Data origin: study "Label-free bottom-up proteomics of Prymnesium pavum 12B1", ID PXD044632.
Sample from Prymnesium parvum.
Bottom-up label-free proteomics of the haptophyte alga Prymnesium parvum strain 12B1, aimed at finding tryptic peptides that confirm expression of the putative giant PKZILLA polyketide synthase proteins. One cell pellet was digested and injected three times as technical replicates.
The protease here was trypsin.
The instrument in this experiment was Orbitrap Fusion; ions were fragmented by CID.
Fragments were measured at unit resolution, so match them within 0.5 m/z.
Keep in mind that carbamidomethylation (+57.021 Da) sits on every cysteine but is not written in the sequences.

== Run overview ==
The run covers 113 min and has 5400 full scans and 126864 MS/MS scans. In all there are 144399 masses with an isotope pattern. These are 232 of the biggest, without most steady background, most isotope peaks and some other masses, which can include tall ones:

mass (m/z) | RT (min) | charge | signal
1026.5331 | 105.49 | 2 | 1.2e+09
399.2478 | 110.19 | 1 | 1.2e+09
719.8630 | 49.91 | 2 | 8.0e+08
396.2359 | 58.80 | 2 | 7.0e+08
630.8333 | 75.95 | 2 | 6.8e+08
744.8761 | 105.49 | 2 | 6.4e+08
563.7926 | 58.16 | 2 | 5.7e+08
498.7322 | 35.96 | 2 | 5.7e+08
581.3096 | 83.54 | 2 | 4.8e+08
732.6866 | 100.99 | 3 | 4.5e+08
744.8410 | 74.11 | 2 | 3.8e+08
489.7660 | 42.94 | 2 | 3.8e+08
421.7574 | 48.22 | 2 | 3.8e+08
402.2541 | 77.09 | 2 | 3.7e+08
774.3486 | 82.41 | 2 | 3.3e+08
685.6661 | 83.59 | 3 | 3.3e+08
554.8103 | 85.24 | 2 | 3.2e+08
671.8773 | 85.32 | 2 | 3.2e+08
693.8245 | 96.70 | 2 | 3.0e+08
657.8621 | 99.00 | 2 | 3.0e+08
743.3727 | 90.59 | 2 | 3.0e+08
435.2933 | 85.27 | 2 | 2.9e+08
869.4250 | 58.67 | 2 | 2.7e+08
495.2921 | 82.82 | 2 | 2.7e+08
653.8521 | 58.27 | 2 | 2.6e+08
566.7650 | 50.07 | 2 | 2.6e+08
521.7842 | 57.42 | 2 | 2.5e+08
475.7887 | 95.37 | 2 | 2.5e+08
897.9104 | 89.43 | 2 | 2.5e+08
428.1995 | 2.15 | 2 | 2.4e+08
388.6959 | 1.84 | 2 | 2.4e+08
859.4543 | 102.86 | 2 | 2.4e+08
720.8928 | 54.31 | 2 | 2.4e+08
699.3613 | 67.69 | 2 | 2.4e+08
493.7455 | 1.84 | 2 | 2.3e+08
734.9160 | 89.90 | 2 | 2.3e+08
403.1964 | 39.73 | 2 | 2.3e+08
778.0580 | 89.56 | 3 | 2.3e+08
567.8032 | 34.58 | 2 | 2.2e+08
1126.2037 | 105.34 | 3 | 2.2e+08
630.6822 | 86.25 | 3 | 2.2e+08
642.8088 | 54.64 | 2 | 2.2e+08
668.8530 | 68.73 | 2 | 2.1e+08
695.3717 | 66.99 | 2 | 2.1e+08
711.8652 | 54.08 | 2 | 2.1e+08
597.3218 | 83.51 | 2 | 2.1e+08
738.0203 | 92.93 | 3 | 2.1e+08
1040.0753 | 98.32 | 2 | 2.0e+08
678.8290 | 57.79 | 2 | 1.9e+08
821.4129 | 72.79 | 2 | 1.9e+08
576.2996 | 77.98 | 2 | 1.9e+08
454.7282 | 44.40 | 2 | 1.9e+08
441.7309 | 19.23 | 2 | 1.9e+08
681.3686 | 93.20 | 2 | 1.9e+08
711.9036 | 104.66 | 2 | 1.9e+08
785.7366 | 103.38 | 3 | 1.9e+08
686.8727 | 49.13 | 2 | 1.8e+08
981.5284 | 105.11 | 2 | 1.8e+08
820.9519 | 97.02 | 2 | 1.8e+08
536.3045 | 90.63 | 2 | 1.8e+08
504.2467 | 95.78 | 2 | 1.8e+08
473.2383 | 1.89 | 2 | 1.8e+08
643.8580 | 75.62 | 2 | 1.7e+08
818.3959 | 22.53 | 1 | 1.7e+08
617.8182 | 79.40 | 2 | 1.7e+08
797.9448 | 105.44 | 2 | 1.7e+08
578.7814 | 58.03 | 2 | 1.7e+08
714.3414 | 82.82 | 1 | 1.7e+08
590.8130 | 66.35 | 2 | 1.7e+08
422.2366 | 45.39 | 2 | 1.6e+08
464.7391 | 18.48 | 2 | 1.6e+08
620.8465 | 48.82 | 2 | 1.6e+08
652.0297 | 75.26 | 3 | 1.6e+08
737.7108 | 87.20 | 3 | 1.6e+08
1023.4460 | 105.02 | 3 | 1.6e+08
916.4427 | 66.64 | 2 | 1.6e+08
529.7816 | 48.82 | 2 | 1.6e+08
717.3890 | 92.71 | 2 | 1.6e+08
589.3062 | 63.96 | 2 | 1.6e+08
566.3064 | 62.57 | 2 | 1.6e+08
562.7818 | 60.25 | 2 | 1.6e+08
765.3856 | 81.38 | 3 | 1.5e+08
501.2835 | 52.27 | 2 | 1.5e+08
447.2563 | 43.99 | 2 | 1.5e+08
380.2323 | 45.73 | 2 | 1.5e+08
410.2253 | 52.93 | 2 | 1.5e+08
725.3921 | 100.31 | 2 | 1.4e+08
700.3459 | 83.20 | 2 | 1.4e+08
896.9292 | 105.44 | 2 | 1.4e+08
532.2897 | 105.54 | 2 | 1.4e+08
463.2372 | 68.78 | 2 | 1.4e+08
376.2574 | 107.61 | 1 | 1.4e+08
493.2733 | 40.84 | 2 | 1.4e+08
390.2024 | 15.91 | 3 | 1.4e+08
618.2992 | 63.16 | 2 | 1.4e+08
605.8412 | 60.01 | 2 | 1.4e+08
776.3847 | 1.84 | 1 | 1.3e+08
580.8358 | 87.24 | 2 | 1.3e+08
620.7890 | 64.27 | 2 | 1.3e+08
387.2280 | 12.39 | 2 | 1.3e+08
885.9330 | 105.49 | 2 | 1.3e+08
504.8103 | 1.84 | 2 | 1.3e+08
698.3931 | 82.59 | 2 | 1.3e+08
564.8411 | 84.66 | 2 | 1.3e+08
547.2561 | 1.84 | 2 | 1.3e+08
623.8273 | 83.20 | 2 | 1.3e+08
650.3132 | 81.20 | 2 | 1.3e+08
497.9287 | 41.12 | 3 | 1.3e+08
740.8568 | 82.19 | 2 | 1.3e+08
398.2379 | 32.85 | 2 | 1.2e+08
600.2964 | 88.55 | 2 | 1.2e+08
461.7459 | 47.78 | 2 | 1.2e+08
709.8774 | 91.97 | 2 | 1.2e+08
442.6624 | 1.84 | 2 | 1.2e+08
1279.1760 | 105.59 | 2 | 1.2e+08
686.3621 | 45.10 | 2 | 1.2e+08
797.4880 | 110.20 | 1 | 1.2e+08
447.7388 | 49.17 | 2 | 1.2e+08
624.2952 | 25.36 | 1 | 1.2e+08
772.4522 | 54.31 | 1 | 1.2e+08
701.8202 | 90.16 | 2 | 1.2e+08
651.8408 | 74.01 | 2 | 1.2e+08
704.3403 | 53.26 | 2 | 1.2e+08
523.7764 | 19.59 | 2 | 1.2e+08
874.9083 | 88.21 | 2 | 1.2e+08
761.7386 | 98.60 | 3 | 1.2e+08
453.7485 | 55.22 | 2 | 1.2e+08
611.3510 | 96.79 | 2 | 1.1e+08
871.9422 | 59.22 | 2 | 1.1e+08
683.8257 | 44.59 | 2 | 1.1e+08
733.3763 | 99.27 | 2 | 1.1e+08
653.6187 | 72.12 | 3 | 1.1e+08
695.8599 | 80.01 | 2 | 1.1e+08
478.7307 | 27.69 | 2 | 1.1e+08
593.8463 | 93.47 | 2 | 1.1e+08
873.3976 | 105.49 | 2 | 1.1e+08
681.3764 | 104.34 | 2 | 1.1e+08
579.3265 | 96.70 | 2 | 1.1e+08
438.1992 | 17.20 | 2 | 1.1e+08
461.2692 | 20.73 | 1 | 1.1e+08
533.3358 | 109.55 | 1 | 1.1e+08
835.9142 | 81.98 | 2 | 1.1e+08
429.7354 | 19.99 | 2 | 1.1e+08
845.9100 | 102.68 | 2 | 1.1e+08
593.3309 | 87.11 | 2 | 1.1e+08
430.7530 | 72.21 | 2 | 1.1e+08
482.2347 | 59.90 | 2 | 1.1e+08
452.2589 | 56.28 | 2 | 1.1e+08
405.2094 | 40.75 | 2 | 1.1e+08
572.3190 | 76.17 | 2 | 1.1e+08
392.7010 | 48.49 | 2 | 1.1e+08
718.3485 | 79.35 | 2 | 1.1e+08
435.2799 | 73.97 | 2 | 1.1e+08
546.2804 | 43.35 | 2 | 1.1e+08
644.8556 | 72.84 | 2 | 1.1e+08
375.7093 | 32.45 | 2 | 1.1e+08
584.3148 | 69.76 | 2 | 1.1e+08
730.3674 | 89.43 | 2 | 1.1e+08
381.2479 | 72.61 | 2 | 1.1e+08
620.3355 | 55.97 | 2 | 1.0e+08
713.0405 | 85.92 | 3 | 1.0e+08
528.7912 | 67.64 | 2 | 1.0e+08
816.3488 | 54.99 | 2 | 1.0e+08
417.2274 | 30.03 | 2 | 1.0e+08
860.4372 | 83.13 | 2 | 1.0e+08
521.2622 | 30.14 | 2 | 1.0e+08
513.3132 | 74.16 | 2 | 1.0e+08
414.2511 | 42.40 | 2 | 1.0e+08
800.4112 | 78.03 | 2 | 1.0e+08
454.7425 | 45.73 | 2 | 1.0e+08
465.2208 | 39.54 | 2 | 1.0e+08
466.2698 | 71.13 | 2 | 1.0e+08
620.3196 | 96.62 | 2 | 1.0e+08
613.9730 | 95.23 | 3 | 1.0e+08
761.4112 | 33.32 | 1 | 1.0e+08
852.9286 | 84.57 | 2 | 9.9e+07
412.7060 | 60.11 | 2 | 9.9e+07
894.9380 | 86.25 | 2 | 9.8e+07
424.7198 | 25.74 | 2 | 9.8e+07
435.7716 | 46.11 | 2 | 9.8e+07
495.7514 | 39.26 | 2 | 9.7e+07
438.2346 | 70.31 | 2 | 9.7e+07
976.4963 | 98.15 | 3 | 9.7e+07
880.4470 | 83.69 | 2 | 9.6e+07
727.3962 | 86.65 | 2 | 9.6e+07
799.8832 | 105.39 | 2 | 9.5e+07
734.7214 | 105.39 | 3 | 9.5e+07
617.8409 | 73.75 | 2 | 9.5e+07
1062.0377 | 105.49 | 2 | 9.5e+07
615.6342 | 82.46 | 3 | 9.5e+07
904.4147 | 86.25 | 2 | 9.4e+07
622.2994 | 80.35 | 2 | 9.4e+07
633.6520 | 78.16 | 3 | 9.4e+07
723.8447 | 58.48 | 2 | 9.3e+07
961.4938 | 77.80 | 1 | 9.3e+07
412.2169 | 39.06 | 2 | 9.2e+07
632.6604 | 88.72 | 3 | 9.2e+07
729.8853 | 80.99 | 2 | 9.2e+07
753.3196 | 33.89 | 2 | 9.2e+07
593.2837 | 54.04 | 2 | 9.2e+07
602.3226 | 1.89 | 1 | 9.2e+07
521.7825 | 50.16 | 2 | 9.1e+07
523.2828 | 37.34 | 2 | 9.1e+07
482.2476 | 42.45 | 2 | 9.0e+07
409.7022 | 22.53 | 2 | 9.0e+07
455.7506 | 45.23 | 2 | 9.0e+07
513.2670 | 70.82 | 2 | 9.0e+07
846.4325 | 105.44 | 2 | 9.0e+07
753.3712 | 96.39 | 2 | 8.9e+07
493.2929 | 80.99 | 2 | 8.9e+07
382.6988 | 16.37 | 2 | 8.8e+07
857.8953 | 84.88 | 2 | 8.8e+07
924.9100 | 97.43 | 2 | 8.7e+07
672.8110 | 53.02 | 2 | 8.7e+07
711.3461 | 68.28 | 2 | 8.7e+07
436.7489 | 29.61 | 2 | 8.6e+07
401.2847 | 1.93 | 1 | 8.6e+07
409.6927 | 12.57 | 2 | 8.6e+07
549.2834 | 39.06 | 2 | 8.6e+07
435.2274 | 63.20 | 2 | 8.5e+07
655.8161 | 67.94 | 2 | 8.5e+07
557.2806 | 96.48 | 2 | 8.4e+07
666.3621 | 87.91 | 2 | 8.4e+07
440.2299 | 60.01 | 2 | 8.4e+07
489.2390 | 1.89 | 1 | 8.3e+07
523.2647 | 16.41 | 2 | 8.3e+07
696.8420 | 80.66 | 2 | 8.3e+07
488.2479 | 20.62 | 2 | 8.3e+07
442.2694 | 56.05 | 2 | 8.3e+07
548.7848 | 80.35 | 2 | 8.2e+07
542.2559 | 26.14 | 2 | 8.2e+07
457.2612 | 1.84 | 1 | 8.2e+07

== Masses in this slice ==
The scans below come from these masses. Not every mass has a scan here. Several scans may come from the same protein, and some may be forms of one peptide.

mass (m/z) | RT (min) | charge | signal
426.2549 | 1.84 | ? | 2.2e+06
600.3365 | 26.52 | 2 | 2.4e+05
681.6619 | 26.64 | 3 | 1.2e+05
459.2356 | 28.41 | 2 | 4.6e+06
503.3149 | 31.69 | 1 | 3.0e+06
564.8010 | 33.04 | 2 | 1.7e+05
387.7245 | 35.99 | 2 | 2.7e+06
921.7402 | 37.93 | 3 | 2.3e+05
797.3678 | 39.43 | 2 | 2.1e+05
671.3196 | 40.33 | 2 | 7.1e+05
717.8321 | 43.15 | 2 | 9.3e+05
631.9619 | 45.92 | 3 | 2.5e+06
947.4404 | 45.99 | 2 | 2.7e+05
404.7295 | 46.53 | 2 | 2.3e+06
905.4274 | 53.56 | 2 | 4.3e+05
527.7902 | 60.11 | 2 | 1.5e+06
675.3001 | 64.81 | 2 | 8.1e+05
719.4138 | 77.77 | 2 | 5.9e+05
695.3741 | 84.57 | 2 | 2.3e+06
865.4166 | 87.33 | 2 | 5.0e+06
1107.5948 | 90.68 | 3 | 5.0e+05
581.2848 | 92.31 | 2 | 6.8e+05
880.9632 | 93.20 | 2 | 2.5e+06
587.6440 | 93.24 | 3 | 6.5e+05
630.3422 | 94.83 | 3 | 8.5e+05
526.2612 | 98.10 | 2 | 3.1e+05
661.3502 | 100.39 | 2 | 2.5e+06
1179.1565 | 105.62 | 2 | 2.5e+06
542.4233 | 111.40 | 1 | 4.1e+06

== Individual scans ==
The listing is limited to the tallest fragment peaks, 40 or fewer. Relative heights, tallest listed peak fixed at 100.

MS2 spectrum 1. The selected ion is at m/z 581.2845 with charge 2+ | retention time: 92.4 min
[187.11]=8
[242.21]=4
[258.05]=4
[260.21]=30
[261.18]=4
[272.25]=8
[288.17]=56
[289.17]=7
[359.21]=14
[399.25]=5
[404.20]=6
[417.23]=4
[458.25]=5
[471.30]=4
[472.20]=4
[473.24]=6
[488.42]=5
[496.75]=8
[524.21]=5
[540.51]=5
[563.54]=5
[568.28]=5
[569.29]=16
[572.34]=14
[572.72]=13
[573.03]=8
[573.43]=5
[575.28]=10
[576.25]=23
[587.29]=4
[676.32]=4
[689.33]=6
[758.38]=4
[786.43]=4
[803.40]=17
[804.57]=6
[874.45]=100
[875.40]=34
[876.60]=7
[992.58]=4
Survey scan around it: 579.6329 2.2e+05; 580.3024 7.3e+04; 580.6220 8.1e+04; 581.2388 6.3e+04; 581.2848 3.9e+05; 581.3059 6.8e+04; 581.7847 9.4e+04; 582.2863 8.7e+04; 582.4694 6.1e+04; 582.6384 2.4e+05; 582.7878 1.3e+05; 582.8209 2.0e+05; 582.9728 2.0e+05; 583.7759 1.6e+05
Peaks accounted for: y3 = 404.20, y5 = 576.25, y6 = 689.33, y7 = 803.40, y8 = 874.45, b2 = 288.17, b3 = 359.21, b4 = 473.24, b7 = 758.38, y7-NH3 = 786.43, b5-H2O = 568.28, b5-NH3 = 569.29, a2 = 260.21, prec-H2O++ = 572.34, y7 M+1 = 804.57, y8 M+1 = 875.40
Putative peptide: TWANLGDWAK (99%)

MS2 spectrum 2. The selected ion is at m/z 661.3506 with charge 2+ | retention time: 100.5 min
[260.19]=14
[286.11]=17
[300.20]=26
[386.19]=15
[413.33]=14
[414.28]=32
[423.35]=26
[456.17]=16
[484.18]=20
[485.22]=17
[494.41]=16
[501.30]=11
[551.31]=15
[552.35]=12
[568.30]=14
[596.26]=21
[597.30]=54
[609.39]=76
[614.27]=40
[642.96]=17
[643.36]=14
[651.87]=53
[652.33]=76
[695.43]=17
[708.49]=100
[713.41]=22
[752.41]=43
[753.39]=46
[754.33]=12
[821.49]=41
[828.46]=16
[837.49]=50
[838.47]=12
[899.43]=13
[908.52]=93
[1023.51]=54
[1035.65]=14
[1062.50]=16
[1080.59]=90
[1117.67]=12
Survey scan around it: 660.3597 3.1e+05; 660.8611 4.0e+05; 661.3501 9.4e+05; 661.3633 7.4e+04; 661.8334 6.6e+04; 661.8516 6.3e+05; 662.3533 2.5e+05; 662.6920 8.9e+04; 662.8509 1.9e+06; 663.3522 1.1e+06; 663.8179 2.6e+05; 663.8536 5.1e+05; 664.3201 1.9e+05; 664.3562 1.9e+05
Peaks accounted for: y2 = 260.19, y3 = 423.35, y4 = 494.41, y5 = 609.39, y6 = 708.49, y7 = 821.49, y8 = 908.52, y9 = 1023.51, y10 = 1080.59, y11++ = 597.30, b5 = 414.28, b6 = 501.30, b7 = 614.27, b8 = 713.41, b9 = 828.46, b10 = 899.43, b11 = 1062.50, b7-H2O = 596.26, b8-H2O = 695.43, a5 = 386.19, prec-H2O++ = 652.33
Putative peptide: AGLGDSLVDAYLK (99%)

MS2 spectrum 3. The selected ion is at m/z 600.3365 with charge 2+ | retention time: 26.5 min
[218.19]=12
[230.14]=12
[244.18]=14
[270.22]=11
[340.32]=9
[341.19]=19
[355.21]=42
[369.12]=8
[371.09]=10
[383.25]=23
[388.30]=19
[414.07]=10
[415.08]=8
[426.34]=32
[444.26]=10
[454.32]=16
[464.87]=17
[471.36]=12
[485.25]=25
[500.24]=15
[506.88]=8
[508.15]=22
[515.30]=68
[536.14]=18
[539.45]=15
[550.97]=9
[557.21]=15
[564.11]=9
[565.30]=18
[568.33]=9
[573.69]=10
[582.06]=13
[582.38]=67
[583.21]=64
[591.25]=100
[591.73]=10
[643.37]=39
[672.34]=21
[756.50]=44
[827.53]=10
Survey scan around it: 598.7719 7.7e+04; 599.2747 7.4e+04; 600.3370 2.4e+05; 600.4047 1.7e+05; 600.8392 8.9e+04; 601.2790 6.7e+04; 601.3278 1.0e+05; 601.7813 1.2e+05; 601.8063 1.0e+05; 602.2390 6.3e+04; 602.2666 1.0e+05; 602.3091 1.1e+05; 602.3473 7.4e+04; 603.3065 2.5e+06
Peaks accounted for: y5 = 515.30, y6 = 643.37, y7 = 756.50, y8 = 827.53, y9++ = 464.87, b5 = 444.26, b6 = 557.21, b4-H2O = 355.21, a3 = 244.18, b5-H2O or b9-H2O++ = 426.34, prec-H2O++ = 591.25
Putative peptide: EAATALKPSGVR (99%)

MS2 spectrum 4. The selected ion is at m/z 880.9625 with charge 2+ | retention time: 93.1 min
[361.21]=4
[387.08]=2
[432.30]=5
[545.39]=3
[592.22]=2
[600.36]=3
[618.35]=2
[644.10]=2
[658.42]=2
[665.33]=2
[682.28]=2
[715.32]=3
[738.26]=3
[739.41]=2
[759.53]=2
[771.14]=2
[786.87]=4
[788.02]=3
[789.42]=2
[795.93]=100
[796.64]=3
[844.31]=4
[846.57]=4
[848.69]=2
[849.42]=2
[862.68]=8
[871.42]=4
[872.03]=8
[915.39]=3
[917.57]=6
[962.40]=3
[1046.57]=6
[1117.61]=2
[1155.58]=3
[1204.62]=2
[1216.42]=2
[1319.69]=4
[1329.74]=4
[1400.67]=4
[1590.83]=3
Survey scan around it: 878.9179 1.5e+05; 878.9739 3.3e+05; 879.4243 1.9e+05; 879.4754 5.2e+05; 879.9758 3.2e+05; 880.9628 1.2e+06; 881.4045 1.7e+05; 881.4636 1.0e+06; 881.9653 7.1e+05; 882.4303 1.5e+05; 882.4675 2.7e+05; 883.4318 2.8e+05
Peaks accounted for: y3 = 361.21, y4 = 432.30, y5 = 545.39, y6 = 658.42, y7 = 759.53, y8 = 846.57, y9 = 917.57, y10 = 1046.57, y11 = 1117.61, y13 = 1319.69, y16 = 1590.83, y16++ = 795.93, b8 = 715.32, b9 = 844.31, b10 = 915.39, b14 = 1329.74, b15 = 1400.67, y16-H2O++ = 786.87, prec-H2O++ = 872.03
Putative peptide: AVPSSDSAEASTLLATIK (99%)

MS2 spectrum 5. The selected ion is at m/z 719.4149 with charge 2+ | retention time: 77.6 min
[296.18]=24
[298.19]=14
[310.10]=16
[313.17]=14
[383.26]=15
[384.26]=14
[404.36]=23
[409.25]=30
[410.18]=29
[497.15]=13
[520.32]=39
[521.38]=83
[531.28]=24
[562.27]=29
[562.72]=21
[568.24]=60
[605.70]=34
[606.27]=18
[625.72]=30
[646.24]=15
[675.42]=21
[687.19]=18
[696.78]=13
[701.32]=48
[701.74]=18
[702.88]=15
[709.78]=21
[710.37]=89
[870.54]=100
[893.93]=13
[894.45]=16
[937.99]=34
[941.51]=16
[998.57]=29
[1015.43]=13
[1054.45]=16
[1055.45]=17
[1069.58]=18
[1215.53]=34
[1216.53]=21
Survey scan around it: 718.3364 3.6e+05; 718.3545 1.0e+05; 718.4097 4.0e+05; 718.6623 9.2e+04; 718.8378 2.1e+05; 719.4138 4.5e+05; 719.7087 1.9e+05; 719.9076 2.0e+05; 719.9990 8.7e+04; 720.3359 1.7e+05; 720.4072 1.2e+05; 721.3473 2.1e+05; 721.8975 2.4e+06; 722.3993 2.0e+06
Peaks accounted for: y5 = 531.28, y8 = 870.54, y9 = 941.51, y10 = 998.57, y11 = 1069.58, b3 = 298.19, b7 = 568.24, prec-H2O++ = 710.37
Putative peptide: ALIAAGAPLEPVTSK (90%)

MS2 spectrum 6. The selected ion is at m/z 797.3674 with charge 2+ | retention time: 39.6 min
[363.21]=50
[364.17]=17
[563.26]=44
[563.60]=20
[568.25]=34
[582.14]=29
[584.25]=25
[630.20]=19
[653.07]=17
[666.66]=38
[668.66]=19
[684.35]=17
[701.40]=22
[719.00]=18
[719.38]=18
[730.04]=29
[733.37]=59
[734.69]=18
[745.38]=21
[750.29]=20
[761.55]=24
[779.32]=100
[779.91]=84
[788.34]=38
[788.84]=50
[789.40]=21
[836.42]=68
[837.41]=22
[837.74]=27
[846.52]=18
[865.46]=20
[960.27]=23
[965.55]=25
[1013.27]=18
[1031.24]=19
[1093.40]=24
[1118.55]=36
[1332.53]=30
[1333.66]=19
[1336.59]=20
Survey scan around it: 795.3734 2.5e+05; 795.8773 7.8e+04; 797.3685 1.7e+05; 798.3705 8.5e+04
Peaks accounted for: y3 = 363.21, y5 = 563.26, y8 = 836.42, y12 = 1336.59, b6 = 630.20, b9 = 960.27, b10 = 1031.24, b11 = 1118.55, b13 = 1332.53, prec-H2O++ = 788.84, y3 M+1 = 364.17, y8 M+1 = 837.41, b13 M+1 = 1333.66
Putative peptide: SAVDEQQSDASLTSR (99%)

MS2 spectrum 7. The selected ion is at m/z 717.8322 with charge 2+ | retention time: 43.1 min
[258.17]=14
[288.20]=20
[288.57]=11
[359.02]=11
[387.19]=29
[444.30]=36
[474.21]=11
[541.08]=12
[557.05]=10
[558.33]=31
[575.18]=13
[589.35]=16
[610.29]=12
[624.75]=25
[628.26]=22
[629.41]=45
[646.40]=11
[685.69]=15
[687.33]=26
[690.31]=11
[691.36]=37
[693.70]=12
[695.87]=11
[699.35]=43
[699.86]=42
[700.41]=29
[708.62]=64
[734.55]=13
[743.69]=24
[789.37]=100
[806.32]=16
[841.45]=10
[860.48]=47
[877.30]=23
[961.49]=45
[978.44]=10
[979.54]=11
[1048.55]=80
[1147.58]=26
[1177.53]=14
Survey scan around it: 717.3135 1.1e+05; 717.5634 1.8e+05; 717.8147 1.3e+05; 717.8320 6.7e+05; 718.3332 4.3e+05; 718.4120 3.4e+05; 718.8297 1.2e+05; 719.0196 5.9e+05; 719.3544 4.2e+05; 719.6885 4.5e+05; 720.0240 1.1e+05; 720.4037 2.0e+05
Peaks accounted for: y2 = 288.20, y4 = 444.30, y5 = 558.33, y6 = 629.41, y7 = 789.37, y8 = 860.48, y9 = 961.49, y10 = 1048.55, y11 = 1177.53, y11++ = 589.35, y12++ = 624.75, b3 = 258.17, b5 = 474.21, b6 = 575.18, b7 = 646.40, b8 = 806.32, b9 = 877.30, b12 = 1147.58, b7-H2O = 628.26, b4 or y3 = 387.19, prec-H2O++ = 708.62
Putative peptide: GEAESTACANGVLR (99%)

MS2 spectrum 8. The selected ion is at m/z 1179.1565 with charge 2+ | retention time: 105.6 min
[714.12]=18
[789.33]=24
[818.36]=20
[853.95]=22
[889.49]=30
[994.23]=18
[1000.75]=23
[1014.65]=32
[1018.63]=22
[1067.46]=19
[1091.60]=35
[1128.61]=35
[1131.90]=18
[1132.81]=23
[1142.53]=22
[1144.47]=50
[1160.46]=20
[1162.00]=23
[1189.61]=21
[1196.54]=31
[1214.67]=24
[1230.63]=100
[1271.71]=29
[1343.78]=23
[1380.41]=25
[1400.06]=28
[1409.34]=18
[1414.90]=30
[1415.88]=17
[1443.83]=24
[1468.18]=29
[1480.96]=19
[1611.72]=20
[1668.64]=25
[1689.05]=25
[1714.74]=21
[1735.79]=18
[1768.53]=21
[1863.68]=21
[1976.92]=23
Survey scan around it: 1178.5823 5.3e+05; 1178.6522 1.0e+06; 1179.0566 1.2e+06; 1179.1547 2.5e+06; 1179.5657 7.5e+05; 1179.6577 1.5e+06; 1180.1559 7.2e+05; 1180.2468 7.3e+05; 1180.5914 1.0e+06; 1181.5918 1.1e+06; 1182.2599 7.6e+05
Peaks accounted for: nothing assigned
Putative peptide: no confident match

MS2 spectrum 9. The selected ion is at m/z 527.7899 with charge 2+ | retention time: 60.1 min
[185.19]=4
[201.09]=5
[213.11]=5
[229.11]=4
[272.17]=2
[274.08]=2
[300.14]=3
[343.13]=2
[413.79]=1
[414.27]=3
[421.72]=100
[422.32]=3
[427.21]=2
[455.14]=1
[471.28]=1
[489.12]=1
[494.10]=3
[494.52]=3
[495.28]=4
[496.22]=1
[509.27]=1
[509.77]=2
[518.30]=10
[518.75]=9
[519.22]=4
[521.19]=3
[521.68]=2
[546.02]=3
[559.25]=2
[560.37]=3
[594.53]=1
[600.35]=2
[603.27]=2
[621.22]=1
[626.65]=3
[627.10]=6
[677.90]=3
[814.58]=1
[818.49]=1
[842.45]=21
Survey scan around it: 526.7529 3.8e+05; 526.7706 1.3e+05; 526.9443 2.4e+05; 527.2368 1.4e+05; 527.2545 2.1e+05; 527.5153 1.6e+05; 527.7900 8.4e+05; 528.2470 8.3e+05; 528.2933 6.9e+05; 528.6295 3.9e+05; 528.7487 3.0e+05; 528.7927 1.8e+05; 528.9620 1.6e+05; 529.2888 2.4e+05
Peaks accounted for: y4 = 414.27, y5 = 600.35, y8 = 842.45, y8++ = 421.72, b2 = 213.11, a2 = 185.19, prec-H2O++ = 518.30
Putative peptide: VLNGAWAAPR (85%); something else (15%)

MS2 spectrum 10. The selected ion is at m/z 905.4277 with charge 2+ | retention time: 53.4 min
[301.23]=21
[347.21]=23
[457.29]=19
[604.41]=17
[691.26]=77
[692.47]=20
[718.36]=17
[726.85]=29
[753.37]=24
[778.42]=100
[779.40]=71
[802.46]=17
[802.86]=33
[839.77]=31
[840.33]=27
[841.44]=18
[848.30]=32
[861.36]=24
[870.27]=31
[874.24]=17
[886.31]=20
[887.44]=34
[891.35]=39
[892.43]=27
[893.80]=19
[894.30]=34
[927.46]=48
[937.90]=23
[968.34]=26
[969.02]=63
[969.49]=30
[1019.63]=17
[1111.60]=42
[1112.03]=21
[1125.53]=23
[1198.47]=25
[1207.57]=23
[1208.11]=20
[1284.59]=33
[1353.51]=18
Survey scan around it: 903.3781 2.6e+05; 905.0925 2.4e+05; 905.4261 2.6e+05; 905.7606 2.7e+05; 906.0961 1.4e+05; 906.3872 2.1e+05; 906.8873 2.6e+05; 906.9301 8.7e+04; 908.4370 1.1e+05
Peaks accounted for: nothing assigned
Putative peptide: no peptide assigned

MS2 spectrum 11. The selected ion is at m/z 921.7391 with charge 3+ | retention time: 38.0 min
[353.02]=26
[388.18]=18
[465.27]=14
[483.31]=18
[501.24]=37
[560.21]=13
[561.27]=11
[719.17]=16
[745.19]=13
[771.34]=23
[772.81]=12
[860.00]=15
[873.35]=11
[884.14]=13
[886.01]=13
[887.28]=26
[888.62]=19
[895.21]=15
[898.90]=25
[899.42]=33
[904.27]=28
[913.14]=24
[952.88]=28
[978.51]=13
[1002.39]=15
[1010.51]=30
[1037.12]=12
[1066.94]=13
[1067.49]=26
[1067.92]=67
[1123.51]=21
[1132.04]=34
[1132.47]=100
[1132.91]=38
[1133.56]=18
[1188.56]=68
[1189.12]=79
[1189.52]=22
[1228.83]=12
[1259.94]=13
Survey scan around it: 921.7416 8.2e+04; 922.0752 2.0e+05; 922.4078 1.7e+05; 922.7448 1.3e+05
Peaks accounted for: y6 = 560.21, y9 = 887.28, y15++ = 772.81, y17++ = 895.21, y18++ = 952.88, y20++ = 1067.92, y21++ = 1132.47, y22++ = 1188.56, y24++ = 1259.94, b5 = 388.18, b6 = 501.24, b8 = 745.19, b17++ = 888.62, b20++ = 1066.94, y17-H2O++ = 886.01, b6-H2O = 483.31
Putative peptide: TGSAAIEDDDEDESSRPTQQAPAGSTK (90%)

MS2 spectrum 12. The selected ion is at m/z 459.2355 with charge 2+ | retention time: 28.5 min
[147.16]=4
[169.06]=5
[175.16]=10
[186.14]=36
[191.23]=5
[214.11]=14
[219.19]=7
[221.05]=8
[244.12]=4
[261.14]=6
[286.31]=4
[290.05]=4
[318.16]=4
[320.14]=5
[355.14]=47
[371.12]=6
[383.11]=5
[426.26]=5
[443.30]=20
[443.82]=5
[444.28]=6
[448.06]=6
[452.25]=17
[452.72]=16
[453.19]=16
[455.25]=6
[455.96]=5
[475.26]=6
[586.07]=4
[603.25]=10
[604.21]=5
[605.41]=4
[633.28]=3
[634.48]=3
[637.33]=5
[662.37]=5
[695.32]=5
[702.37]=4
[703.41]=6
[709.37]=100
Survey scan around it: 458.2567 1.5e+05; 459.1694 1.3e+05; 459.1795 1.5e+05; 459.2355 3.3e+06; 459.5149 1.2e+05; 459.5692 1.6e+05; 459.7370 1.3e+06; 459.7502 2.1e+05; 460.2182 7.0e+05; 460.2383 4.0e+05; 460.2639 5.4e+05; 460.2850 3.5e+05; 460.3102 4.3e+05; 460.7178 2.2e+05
Peaks accounted for: nothing assigned
Putative peptide: no peptide assigned

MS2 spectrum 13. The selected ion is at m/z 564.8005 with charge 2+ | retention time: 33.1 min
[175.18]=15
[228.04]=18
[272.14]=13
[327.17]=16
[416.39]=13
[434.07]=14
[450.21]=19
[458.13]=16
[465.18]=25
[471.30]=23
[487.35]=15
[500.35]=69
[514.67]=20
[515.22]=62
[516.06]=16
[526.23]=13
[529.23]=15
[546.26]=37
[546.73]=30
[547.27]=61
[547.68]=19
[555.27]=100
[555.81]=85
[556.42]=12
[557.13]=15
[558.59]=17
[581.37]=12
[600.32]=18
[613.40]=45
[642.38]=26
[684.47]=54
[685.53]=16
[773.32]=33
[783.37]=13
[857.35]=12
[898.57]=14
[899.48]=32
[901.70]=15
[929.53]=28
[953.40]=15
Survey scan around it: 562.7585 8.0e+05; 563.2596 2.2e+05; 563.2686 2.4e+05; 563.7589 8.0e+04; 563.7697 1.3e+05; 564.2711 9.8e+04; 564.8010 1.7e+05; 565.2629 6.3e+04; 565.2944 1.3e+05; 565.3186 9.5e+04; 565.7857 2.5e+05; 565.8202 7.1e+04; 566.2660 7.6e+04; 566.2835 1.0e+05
Peaks accounted for: y1 = 175.18, y4 = 547.27, y5 = 684.47, y6 = 783.37, y8++ = 471.30, y9++ = 515.22, b6 = 581.37, b9 = 953.40, y4-H2O = 529.23, b4-H2O = 327.17, y3-H2O or a5 = 416.39, y3 or y7-H2O++ = 434.07, prec-H2O++ = 555.27, y5 M+1 = 685.53
Putative peptide: VSGTVHLMQR via the M+1 peak (90%)

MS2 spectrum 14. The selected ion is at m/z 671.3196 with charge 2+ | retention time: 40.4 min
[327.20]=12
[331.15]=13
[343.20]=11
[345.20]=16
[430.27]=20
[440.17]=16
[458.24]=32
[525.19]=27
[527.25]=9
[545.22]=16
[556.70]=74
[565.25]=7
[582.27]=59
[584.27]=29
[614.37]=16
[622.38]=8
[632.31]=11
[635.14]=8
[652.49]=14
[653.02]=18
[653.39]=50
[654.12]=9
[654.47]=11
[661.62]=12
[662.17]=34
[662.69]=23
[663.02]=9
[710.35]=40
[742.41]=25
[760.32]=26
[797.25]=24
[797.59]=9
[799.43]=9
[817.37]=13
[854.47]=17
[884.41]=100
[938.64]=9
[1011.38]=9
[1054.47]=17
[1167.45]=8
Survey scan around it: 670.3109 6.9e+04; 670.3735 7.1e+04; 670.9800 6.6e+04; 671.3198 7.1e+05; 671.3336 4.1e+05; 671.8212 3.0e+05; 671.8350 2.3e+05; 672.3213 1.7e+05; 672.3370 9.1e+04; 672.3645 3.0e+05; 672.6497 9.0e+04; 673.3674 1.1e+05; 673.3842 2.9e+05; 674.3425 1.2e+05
Peaks accounted for: y5 = 525.19, y6 = 582.27, y7 = 653.39, y8 = 710.35, y9 = 797.25, y10 = 884.41, y12 = 1054.47, y13 = 1167.45, y13++ = 584.27, b4 = 345.20, b5 = 458.24, b6 = 545.22, b7 = 632.31, b9 = 760.32, b10 = 817.37, y6-NH3 = 565.25, y7-H2O = 635.14, b5-H2O = 440.17, b6-H2O = 527.25, b7-H2O = 614.37, b9-H2O = 742.41, b10-H2O = 799.43, a5 = 430.27, b4-H2O or y7++ = 327.20, prec-H2O++ = 662.17
Putative peptide: SSLGISSGAGPSNAH (99%)

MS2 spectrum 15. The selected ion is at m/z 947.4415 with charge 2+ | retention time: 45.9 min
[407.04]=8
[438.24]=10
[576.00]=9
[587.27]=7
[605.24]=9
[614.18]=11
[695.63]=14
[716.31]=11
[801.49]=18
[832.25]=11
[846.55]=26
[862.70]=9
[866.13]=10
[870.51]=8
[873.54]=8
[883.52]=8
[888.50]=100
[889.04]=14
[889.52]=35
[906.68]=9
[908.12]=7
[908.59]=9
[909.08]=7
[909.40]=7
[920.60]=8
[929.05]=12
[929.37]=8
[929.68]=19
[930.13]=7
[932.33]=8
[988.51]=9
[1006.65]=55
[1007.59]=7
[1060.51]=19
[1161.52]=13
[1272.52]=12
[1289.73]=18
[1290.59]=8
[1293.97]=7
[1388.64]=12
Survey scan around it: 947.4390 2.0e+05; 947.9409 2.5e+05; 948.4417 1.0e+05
Peaks accounted for: y8 = 888.50, y10 = 1060.51, y11 = 1161.52, y12 = 1289.73, y13 = 1388.64, y16++ = 846.55, b4 = 407.04, b6 = 605.24, b10 = 1006.65, y8-H2O = 870.51, y12-NH3 = 1272.52, b6-H2O = 587.27, b7-NH3 = 716.31, b9-H2O = 873.54, b10-H2O = 988.51, b10 M+1 = 1007.59, y12 M+1 = 1290.59
Putative peptide: SDGFVVQTGDPSQEGDKK (90%)

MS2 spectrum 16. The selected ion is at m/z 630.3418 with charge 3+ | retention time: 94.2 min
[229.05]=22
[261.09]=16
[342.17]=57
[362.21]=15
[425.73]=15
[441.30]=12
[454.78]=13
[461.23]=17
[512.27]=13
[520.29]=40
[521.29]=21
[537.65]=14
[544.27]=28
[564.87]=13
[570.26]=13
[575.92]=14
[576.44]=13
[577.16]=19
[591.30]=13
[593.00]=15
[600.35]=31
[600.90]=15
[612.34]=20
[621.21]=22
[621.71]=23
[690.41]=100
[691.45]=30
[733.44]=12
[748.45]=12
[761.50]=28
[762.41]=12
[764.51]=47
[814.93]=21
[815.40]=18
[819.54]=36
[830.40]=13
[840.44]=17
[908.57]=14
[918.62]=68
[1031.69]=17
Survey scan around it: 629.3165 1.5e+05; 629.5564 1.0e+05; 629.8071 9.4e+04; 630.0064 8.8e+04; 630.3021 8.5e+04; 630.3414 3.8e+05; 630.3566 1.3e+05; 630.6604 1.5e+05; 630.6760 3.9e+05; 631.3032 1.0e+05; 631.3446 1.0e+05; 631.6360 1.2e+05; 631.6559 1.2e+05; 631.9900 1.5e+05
Peaks accounted for: y4 = 520.29, y6 = 690.41, y7 = 761.50, y8 = 908.57, y8++ = 454.78, y14++ = 764.51, y15++ = 814.93, b2 = 261.09, b3 = 362.21, b10++ = 564.87, b11++ = 600.35, b4-H2O = 441.30, b11-H2O++ = 591.30, y6 M+1 = 691.45, y7 M+1 = 762.41
Putative peptide: YPTPKPPAEFAGLPYLK (99%)

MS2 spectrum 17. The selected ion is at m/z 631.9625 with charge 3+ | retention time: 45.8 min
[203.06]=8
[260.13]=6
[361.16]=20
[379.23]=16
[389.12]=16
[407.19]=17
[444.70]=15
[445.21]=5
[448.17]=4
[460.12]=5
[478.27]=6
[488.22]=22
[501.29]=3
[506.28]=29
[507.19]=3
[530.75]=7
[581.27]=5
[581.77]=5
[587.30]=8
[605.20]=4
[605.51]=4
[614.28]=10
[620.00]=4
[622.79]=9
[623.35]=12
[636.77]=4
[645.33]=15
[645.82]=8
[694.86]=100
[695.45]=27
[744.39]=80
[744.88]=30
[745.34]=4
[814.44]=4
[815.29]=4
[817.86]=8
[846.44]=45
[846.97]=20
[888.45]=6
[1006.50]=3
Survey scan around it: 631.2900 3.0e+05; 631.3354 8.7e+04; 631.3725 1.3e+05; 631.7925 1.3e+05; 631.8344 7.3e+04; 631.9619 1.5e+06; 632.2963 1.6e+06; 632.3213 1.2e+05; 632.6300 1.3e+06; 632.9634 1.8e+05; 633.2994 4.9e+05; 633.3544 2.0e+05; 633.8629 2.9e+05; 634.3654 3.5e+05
The same neutral mass as scan 15, at another charge and at about the same time. Shared peaks include that scan's b4, b6, b10, y8 and y16++.
Peaks accounted for: y8 = 888.45, y8++ = 444.70, y10++ = 530.75, y11++ = 581.27, y12++ = 645.33, y13++ = 694.86, y14++ = 744.39, y15++ = 817.86, y16++ = 846.44, b2 = 203.06, b3 = 260.13, b4 = 407.19, b5 = 506.28, b6 = 605.20, b10 = 1006.50, b4-H2O = 389.12, b5-H2O = 488.22, a4 = 379.23, a5 = 478.27, b5 M+1 = 507.19
Putative peptide: SDGFVVQTGDPSQEGDKK (90%)

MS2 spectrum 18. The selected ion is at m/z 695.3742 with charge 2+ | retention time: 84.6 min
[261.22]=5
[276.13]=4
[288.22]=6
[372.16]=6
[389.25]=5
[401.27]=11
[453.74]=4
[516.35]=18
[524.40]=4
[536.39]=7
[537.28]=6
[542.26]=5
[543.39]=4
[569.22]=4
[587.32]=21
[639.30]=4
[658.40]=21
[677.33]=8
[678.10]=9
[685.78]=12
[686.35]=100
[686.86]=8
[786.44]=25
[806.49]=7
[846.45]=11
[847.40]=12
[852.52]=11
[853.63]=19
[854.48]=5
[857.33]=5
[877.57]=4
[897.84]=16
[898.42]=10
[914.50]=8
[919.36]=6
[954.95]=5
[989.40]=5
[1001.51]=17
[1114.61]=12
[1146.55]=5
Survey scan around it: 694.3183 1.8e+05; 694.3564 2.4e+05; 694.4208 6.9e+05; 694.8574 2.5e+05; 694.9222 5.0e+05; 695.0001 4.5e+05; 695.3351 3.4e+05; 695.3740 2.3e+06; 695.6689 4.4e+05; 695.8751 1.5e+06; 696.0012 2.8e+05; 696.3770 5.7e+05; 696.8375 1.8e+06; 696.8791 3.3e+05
Peaks accounted for: y2 = 288.22, y3 = 401.27, y4 = 516.35, y6 = 658.40, y7 = 786.44, y8 = 914.50, y9 = 1001.51, y10 = 1114.61, b2 = 276.13, b3 = 389.25, b9 = 989.40, b3-NH3 = 372.16, b8-NH3 = 857.33, a8 = 846.45, y5 or b5-NH3 = 587.32, prec-H2O++ = 686.35
Putative peptide: QFLSQQAADIIR (99%)

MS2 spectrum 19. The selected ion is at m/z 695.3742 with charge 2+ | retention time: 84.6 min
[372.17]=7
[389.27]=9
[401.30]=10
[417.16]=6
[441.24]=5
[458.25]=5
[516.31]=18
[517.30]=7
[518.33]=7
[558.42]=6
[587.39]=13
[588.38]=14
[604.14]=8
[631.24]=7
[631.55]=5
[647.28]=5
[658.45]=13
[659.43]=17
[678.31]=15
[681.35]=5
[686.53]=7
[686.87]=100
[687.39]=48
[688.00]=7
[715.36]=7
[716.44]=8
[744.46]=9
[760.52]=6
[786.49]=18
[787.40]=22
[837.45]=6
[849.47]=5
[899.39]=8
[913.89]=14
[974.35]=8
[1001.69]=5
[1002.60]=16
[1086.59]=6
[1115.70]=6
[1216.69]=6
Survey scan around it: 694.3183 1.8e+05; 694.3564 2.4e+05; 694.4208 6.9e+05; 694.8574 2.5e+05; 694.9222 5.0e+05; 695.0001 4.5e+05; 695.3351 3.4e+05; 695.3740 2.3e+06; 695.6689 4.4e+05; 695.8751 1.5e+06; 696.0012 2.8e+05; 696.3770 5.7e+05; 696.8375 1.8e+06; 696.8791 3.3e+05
The same precursor as scan 18 and at about the same time. Recurring here: scan 18's b3, y3, y4, y6, y7 and y9.
Peaks accounted for: y3 = 401.30, y4 = 516.31, y5 = 587.39, y6 = 658.45, y7 = 786.49, y9 = 1001.69, y11++ = 631.55, b3 = 389.27, b3-NH3 = 372.17, b4-H2O = 458.25, b6-NH3 = 715.36, prec-H2O++ = 686.87, y4 M+1 = 517.30
Putative peptide: QFLSQQAADIIR (99%)

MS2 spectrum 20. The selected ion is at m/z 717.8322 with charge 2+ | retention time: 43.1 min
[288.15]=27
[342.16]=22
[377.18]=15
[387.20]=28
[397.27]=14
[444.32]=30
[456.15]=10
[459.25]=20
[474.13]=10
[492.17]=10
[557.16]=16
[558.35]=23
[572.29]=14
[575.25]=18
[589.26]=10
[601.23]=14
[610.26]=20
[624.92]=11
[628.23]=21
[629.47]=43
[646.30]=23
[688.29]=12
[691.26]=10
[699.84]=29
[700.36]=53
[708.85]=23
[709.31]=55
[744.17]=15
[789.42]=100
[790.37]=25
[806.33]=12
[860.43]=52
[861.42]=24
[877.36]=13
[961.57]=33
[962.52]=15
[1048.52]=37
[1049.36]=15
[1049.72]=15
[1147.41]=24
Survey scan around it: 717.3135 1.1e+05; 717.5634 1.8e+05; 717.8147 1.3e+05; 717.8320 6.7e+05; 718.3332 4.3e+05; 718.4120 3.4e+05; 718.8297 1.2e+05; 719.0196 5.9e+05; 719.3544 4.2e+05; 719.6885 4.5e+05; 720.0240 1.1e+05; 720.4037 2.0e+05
Same precursor as scan 7 and at about the same time. Recurring here: scan 7's y5, y6, y7, y8, y9, y10, y11++ and y12++.
Peaks accounted for: y2 = 288.15, y4 = 444.32, y5 = 558.35, y6 = 629.47, y7 = 789.42, y8 = 860.43, y9 = 961.57, y10 = 1048.52, y11++ = 589.26, y12++ = 624.92, b5 = 474.13, b6 = 575.25, b7 = 646.30, b8 = 806.33, b9 = 877.36, b12 = 1147.41, b5-H2O = 456.15, b6-H2O = 557.16, b7-H2O = 628.23, b4 or y3 = 387.20, prec-H2O++ = 709.31, y7 M+1 = 790.37, y8 M+1 = 861.42, y9 M+1 = 962.52, y10 M+1 = 1049.36
Putative peptide: GEAESTACANGVLR (99%)

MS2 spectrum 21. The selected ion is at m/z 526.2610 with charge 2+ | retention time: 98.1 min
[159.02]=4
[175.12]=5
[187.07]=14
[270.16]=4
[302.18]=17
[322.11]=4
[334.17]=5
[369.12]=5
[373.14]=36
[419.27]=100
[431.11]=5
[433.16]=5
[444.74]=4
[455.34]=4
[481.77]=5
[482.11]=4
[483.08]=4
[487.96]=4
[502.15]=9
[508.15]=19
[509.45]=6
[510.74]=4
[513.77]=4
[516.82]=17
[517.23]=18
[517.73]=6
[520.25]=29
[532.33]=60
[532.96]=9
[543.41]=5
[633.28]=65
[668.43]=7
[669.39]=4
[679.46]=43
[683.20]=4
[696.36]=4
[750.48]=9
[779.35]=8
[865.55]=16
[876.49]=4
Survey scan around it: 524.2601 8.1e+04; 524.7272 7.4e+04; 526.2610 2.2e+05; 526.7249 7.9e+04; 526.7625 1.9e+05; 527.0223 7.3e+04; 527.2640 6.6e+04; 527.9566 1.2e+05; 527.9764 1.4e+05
Peaks accounted for: y1 = 175.12, y2 = 322.11, y3 = 419.27, y4 = 532.33, y5 = 679.46, y6 = 750.48, y7 = 865.55, b2 = 187.07, b3 = 302.18, b4 = 373.14, b5 = 520.25, b6 = 633.28, b5-H2O = 502.15, a2 = 159.02, prec-H2O++ = 517.23
Putative peptide: DADAFLPFR (99%)

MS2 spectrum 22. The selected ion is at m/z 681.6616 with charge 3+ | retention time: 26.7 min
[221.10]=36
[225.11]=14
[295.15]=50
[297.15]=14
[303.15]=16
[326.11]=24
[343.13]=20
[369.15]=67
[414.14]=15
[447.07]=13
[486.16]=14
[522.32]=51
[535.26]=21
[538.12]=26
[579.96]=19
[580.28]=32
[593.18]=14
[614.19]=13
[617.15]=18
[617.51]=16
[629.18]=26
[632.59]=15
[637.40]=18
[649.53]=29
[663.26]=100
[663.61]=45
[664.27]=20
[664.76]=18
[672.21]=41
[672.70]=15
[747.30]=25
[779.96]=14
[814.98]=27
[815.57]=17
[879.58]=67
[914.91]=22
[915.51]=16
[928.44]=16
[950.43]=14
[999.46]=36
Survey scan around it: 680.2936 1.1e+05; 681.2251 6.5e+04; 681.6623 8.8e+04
Peaks accounted for: y9 = 747.30, y12++ = 522.32, y14++ = 593.18, y19++ = 814.98, y20++ = 879.58, y21++ = 914.91, y22++ = 950.43, b5 = 414.14, b7 = 614.19, b11 = 928.44, b12 = 999.46
Putative peptide: AAAAEAEEGGAAPAKAEGGAAGSK via the M+1 peak (90%)

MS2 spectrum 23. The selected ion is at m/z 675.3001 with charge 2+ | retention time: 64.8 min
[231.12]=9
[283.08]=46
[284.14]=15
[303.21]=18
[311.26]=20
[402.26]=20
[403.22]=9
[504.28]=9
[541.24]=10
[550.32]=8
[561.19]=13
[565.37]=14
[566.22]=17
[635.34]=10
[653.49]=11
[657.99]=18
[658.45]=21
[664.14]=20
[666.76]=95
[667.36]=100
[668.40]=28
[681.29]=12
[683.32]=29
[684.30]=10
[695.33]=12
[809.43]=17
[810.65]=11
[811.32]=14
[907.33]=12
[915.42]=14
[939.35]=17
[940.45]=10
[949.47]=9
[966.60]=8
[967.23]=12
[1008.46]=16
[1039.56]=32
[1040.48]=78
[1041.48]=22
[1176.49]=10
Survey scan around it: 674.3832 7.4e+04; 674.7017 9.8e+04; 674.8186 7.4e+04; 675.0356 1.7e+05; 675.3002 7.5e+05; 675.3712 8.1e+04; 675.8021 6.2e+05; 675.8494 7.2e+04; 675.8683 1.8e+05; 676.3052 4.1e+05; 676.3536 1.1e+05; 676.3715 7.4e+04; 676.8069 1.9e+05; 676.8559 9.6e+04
Peaks accounted for: y2 = 303.21, y3 = 402.26, y4 = 565.37, y6 = 809.43, y8 = 1039.56, b2 = 311.26, b4 = 541.24, a2 = 283.08, prec-H2O++ = 666.76
Putative peptide: YFTEEDYVQR (99%)

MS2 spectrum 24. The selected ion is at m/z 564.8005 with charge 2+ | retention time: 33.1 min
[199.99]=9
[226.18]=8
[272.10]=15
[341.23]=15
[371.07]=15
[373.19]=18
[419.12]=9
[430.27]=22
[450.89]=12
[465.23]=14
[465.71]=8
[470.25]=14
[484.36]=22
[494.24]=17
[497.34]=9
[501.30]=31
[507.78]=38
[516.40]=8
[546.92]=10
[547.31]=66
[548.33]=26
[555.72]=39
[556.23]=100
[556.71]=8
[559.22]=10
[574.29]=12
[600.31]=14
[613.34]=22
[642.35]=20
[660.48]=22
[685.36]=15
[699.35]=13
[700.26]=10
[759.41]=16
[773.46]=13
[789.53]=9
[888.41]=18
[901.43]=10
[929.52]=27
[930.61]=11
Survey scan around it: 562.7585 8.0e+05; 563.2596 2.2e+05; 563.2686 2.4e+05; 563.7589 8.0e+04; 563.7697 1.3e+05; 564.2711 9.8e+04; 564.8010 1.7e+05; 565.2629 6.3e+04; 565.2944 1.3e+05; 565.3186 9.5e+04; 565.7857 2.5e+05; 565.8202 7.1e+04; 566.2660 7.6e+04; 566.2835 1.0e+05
Peaks accounted for: y2 = 272.10, y3 = 373.19, y5 = 501.30, y6 = 600.31, b4-H2O or y7-H2O++ = 341.23, y4 or b5 = 430.27, y7 or b8 = 699.35, prec-H2O++ = 555.72
Putative peptide: EASAAVVAGTPR (99%)

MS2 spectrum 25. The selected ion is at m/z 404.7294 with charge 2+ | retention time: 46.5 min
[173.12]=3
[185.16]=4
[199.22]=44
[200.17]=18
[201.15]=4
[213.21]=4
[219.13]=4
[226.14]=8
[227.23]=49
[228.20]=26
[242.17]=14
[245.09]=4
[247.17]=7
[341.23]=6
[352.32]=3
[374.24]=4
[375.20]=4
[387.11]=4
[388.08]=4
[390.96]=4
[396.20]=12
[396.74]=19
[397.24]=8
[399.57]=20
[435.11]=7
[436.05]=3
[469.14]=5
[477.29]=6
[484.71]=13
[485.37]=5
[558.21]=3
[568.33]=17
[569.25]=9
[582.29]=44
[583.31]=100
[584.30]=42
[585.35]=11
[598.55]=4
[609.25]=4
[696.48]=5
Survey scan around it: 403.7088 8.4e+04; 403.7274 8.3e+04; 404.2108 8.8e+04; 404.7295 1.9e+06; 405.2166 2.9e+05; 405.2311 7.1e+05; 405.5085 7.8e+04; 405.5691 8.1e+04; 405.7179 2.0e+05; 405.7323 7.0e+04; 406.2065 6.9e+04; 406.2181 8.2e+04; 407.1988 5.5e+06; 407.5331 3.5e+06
Peaks accounted for: y4 = 435.11, y5 = 582.29, b2 = 227.23, b3 = 374.24, b5-NH3 = 558.21, a2 = 199.22
Putative peptide: LLFSNSK (65%); something else (35%)

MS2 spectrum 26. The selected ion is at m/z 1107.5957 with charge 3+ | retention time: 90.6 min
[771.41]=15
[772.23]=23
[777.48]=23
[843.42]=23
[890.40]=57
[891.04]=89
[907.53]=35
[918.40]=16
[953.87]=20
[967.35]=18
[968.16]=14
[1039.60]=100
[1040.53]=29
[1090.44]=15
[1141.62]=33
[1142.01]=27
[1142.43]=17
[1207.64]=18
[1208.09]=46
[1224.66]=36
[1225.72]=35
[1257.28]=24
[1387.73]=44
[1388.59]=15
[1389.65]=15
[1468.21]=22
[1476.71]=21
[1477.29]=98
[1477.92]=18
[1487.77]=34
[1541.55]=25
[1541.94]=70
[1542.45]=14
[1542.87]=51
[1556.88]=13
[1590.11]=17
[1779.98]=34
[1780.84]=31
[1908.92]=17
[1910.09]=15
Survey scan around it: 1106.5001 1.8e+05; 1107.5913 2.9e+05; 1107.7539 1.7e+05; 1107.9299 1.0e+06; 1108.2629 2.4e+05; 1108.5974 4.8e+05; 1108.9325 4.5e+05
Peaks accounted for: y8 = 843.42, y10 = 1039.60, y12 = 1224.66, y13 = 1387.73, y17 = 1779.98, y17++ = 890.40, y18 = 1908.92, y23++ = 1208.09, y24++ = 1257.28, y29++ = 1477.29, b10 = 907.53, b16 = 1541.94, b16++ = 771.41, b19++ = 918.40, b20++ = 967.35, b23++ = 1141.62, b30++ = 1487.77, y10 M+1 = 1040.53, y13 M+1 = 1388.59, y17 M+1 = 1780.84, y18 M+1 = 1910.09
Putative peptide: LPSAPVATAVPLSHAEPPVVYGQPVATQPVEAK (90%)

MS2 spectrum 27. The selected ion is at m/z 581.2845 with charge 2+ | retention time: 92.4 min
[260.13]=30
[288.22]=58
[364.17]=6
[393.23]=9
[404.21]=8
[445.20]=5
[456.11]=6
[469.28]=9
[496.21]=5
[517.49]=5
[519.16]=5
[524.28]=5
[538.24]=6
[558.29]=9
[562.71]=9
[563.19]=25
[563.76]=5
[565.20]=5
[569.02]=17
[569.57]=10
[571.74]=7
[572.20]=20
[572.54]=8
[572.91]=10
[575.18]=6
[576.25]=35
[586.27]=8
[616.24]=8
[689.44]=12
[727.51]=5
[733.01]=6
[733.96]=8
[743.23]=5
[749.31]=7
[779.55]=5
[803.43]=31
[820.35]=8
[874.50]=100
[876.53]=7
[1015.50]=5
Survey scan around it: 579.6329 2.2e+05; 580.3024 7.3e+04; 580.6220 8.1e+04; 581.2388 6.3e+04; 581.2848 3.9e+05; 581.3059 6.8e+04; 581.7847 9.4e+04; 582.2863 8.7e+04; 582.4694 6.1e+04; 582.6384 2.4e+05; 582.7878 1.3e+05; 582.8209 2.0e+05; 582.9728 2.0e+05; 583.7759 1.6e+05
The same precursor as scan 1 and at about the same time. Shared peaks include that scan's b2, y3, y5, y6, y7 and y8.
Peaks accounted for: y3 = 404.21, y4 = 519.16, y5 = 576.25, y6 = 689.44, y7 = 803.43, y8 = 874.50, b2 = 288.22, b5 = 586.27, b9 = 1015.50, y7-H2O++ = 393.23, b4-NH3 = 456.11, a2 = 260.13, a4 = 445.20, y5-H2O or a5 = 558.29, prec-H2O++ = 572.20
Putative peptide: TWANLGDWAK (99%)

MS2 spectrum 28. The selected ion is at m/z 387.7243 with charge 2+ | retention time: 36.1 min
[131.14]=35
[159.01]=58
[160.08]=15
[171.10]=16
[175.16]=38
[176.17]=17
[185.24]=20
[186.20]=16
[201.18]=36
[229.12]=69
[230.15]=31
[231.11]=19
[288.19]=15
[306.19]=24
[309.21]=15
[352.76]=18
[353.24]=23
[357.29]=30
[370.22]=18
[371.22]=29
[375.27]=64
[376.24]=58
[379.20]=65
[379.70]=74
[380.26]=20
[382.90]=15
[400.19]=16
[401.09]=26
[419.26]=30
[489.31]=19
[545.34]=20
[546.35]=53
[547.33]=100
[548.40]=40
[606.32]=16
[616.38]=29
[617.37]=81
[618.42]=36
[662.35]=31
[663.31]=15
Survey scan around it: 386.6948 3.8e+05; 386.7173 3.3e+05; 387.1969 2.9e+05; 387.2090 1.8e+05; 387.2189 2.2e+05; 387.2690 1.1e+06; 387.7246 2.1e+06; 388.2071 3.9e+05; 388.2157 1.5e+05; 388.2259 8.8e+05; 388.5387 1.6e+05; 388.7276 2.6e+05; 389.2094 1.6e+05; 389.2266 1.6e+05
Peaks accounted for: y1 = 175.16, y2 = 288.19, y3 = 375.27, y5 = 545.34, y6 = 616.38, b2 = 159.01, b5 = 400.19, a2 = 131.14
Putative peptide: SAAGISLR (99%)

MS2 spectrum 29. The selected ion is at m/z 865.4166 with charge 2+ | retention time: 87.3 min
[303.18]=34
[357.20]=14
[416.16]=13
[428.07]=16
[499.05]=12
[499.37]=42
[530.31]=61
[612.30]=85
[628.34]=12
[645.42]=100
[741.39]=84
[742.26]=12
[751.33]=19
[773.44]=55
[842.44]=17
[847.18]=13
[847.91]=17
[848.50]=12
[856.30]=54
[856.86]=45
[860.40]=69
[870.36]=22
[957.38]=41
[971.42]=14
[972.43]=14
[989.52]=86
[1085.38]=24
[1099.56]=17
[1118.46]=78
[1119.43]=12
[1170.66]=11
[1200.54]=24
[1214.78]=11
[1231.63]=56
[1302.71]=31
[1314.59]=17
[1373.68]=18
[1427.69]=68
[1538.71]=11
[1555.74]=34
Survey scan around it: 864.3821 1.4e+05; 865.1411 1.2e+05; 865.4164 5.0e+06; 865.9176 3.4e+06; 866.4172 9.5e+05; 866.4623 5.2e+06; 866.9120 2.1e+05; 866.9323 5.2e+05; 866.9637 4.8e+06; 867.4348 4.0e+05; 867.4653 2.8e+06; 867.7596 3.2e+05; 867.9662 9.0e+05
Peaks accounted for: y2 = 303.18, y3 = 416.16, y4 = 530.31, y5 = 645.42, y6 = 773.44, y7 = 860.40, y8 = 989.52, y9 = 1118.46, y10 = 1231.63, y11 = 1302.71, y12 = 1373.68, y13++ = 751.33, b3 = 357.20, b4 = 428.07, b5 = 499.37, b6 = 612.30, b7 = 741.39, b8 = 870.36, b9 = 957.38, b10 = 1085.38, b11 = 1200.54, b12 = 1314.59, b13 = 1427.69, b14 = 1555.74, y5-NH3 = 628.34, y8-H2O = 971.42, y8-NH3 = 972.43, b14-NH3 = 1538.71, y7-H2O or a8 = 842.44, prec-H2O++ = 856.30, b7 M+1 = 742.26, y9 M+1 = 1119.43
Putative peptide: DLQAALEESQDNLQR (99%)

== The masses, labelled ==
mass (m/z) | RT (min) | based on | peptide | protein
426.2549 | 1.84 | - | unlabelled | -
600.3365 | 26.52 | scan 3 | EAATALKPSGVR | Thioredoxin domain-containing protein (A0AB34J512)
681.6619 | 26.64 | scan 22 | AAAAEAEEGGAAPAKAEGGAAGSK via the M+1 peak | Thioredoxin domain-containing protein (A0AB34J512)
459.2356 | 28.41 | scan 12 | unlabelled | -
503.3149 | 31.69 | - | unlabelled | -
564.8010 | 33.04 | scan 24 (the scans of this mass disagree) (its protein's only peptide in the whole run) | EASAAVVAGTPR | FHA domain-containing protein (A0AB34K2R9) (rests on one peptide)
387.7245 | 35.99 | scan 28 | SAAGISLR | ER lumen protein-retaining receptor (A0AB34KCH6)
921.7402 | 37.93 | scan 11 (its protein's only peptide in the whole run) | TGSAAIEDDDEDESSRPTQQAPAGSTK | Double-strand break repair protein (A0AB34J9S9) (rests on one peptide)
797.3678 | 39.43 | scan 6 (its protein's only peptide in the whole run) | SAVDEQQSDASLTSR | RING-type domain-containing protein (A0AB34K3R5) (rests on one peptide)
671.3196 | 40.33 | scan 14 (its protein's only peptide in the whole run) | SSLGISSGAGPSNAH | Uncharacterized protein (A0AB34J3E4) (rests on one peptide)
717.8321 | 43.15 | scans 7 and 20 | GEAESTACANGVLR | Tudor domain-containing protein (A0AB34IBL6)
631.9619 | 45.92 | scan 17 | SDGFVVQTGDPSQEGDKK | peptidylprolyl isomerase (A0AB34JJ14)
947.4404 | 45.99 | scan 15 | SDGFVVQTGDPSQEGDKK | peptidylprolyl isomerase (A0AB34JJ14)
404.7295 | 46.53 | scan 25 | LLFSNSK (uncertain) | peptidylprolyl isomerase (A0AB34JJ14), if the peptide is right
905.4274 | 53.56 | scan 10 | unlabelled | -
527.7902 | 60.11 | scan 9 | VLNGAWAAPR | Anoctamin transmembrane domain-containing protein (A0AB34J212)
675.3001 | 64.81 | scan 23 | YFTEEDYVQR | ER lumen protein-retaining receptor (A0AB34KCH6)
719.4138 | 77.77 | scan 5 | ALIAAGAPLEPVTSK | Anoctamin transmembrane domain-containing protein (A0AB34J212)
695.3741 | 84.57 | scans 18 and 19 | QFLSQQAADIIR | N-acylglucosamine 2-epimerase (A0AB34IQM0)
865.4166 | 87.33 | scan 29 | DLQAALEESQDNLQR | peptidylprolyl isomerase (A0AB34JJ14)
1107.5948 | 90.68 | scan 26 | LPSAPVATAVPLSHAEPPVVYGQPVATQPVEAK | Tudor domain-containing protein (A0AB34IBL6)
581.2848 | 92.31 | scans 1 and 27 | TWANLGDWAK | N-acylglucosamine 2-epimerase (A0AB34IQM0)
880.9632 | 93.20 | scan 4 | AVPSSDSAEASTLLATIK | peptidylprolyl isomerase (A0AB34JJ14)
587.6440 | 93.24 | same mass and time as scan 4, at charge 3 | AVPSSDSAEASTLLATIK | peptidylprolyl isomerase (A0AB34JJ14)
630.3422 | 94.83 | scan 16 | YPTPKPPAEFAGLPYLK | peptidylprolyl isomerase (A0AB34JJ14)
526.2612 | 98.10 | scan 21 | DADAFLPFR | Anoctamin transmembrane domain-containing protein (A0AB34J212)
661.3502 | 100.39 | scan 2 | AGLGDSLVDAYLK | Glutamine synthetase (A0AB34JN44)
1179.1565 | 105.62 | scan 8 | unlabelled | -
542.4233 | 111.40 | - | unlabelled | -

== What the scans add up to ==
- Scans 1, 18, 19 and 27: 2 peptides of N-acylglucosamine 2-epimerase (AB1Y20_012223, A0AB34IQM0). These scans cover residues 40-51 and 333-342 of its 430 residues.
- Scans 3 and 22: 2 peptides of Thioredoxin domain-containing protein (AB1Y20_003538, A0AB34J512). These scans cover residues 199-210 and 275-298 of its 331 residues.
- Scans 4, 15, 16, 17 and 29: 4 peptides of peptidylprolyl isomerase (AB1Y20_021047, A0AB34JJ14). These scans cover residues 84-98, 124-141, 204-220 and 281-298 of its 428 residues. Scan 25 may belong here too.
- Scans 5, 9 and 21: 3 peptides of Anoctamin transmembrane domain-containing protein (AB1Y20_007017, A0AB34J212). These scans cover residues 353-367, 1026-1034 and 1080-1089 of its 1730 residues.
- Scans 7, 20 and 26: 2 peptides of Tudor domain-containing protein (AB1Y20_017167, A0AB34IBL6). These scans cover residues 15-28 and 140-172 of its 179 residues.
- Scans 23 and 28: 2 peptides of ER lumen protein-retaining receptor (AB1Y20_001144, A0AB34KCH6). These scans cover residues 28-35 and 173-182 of its 218 residues.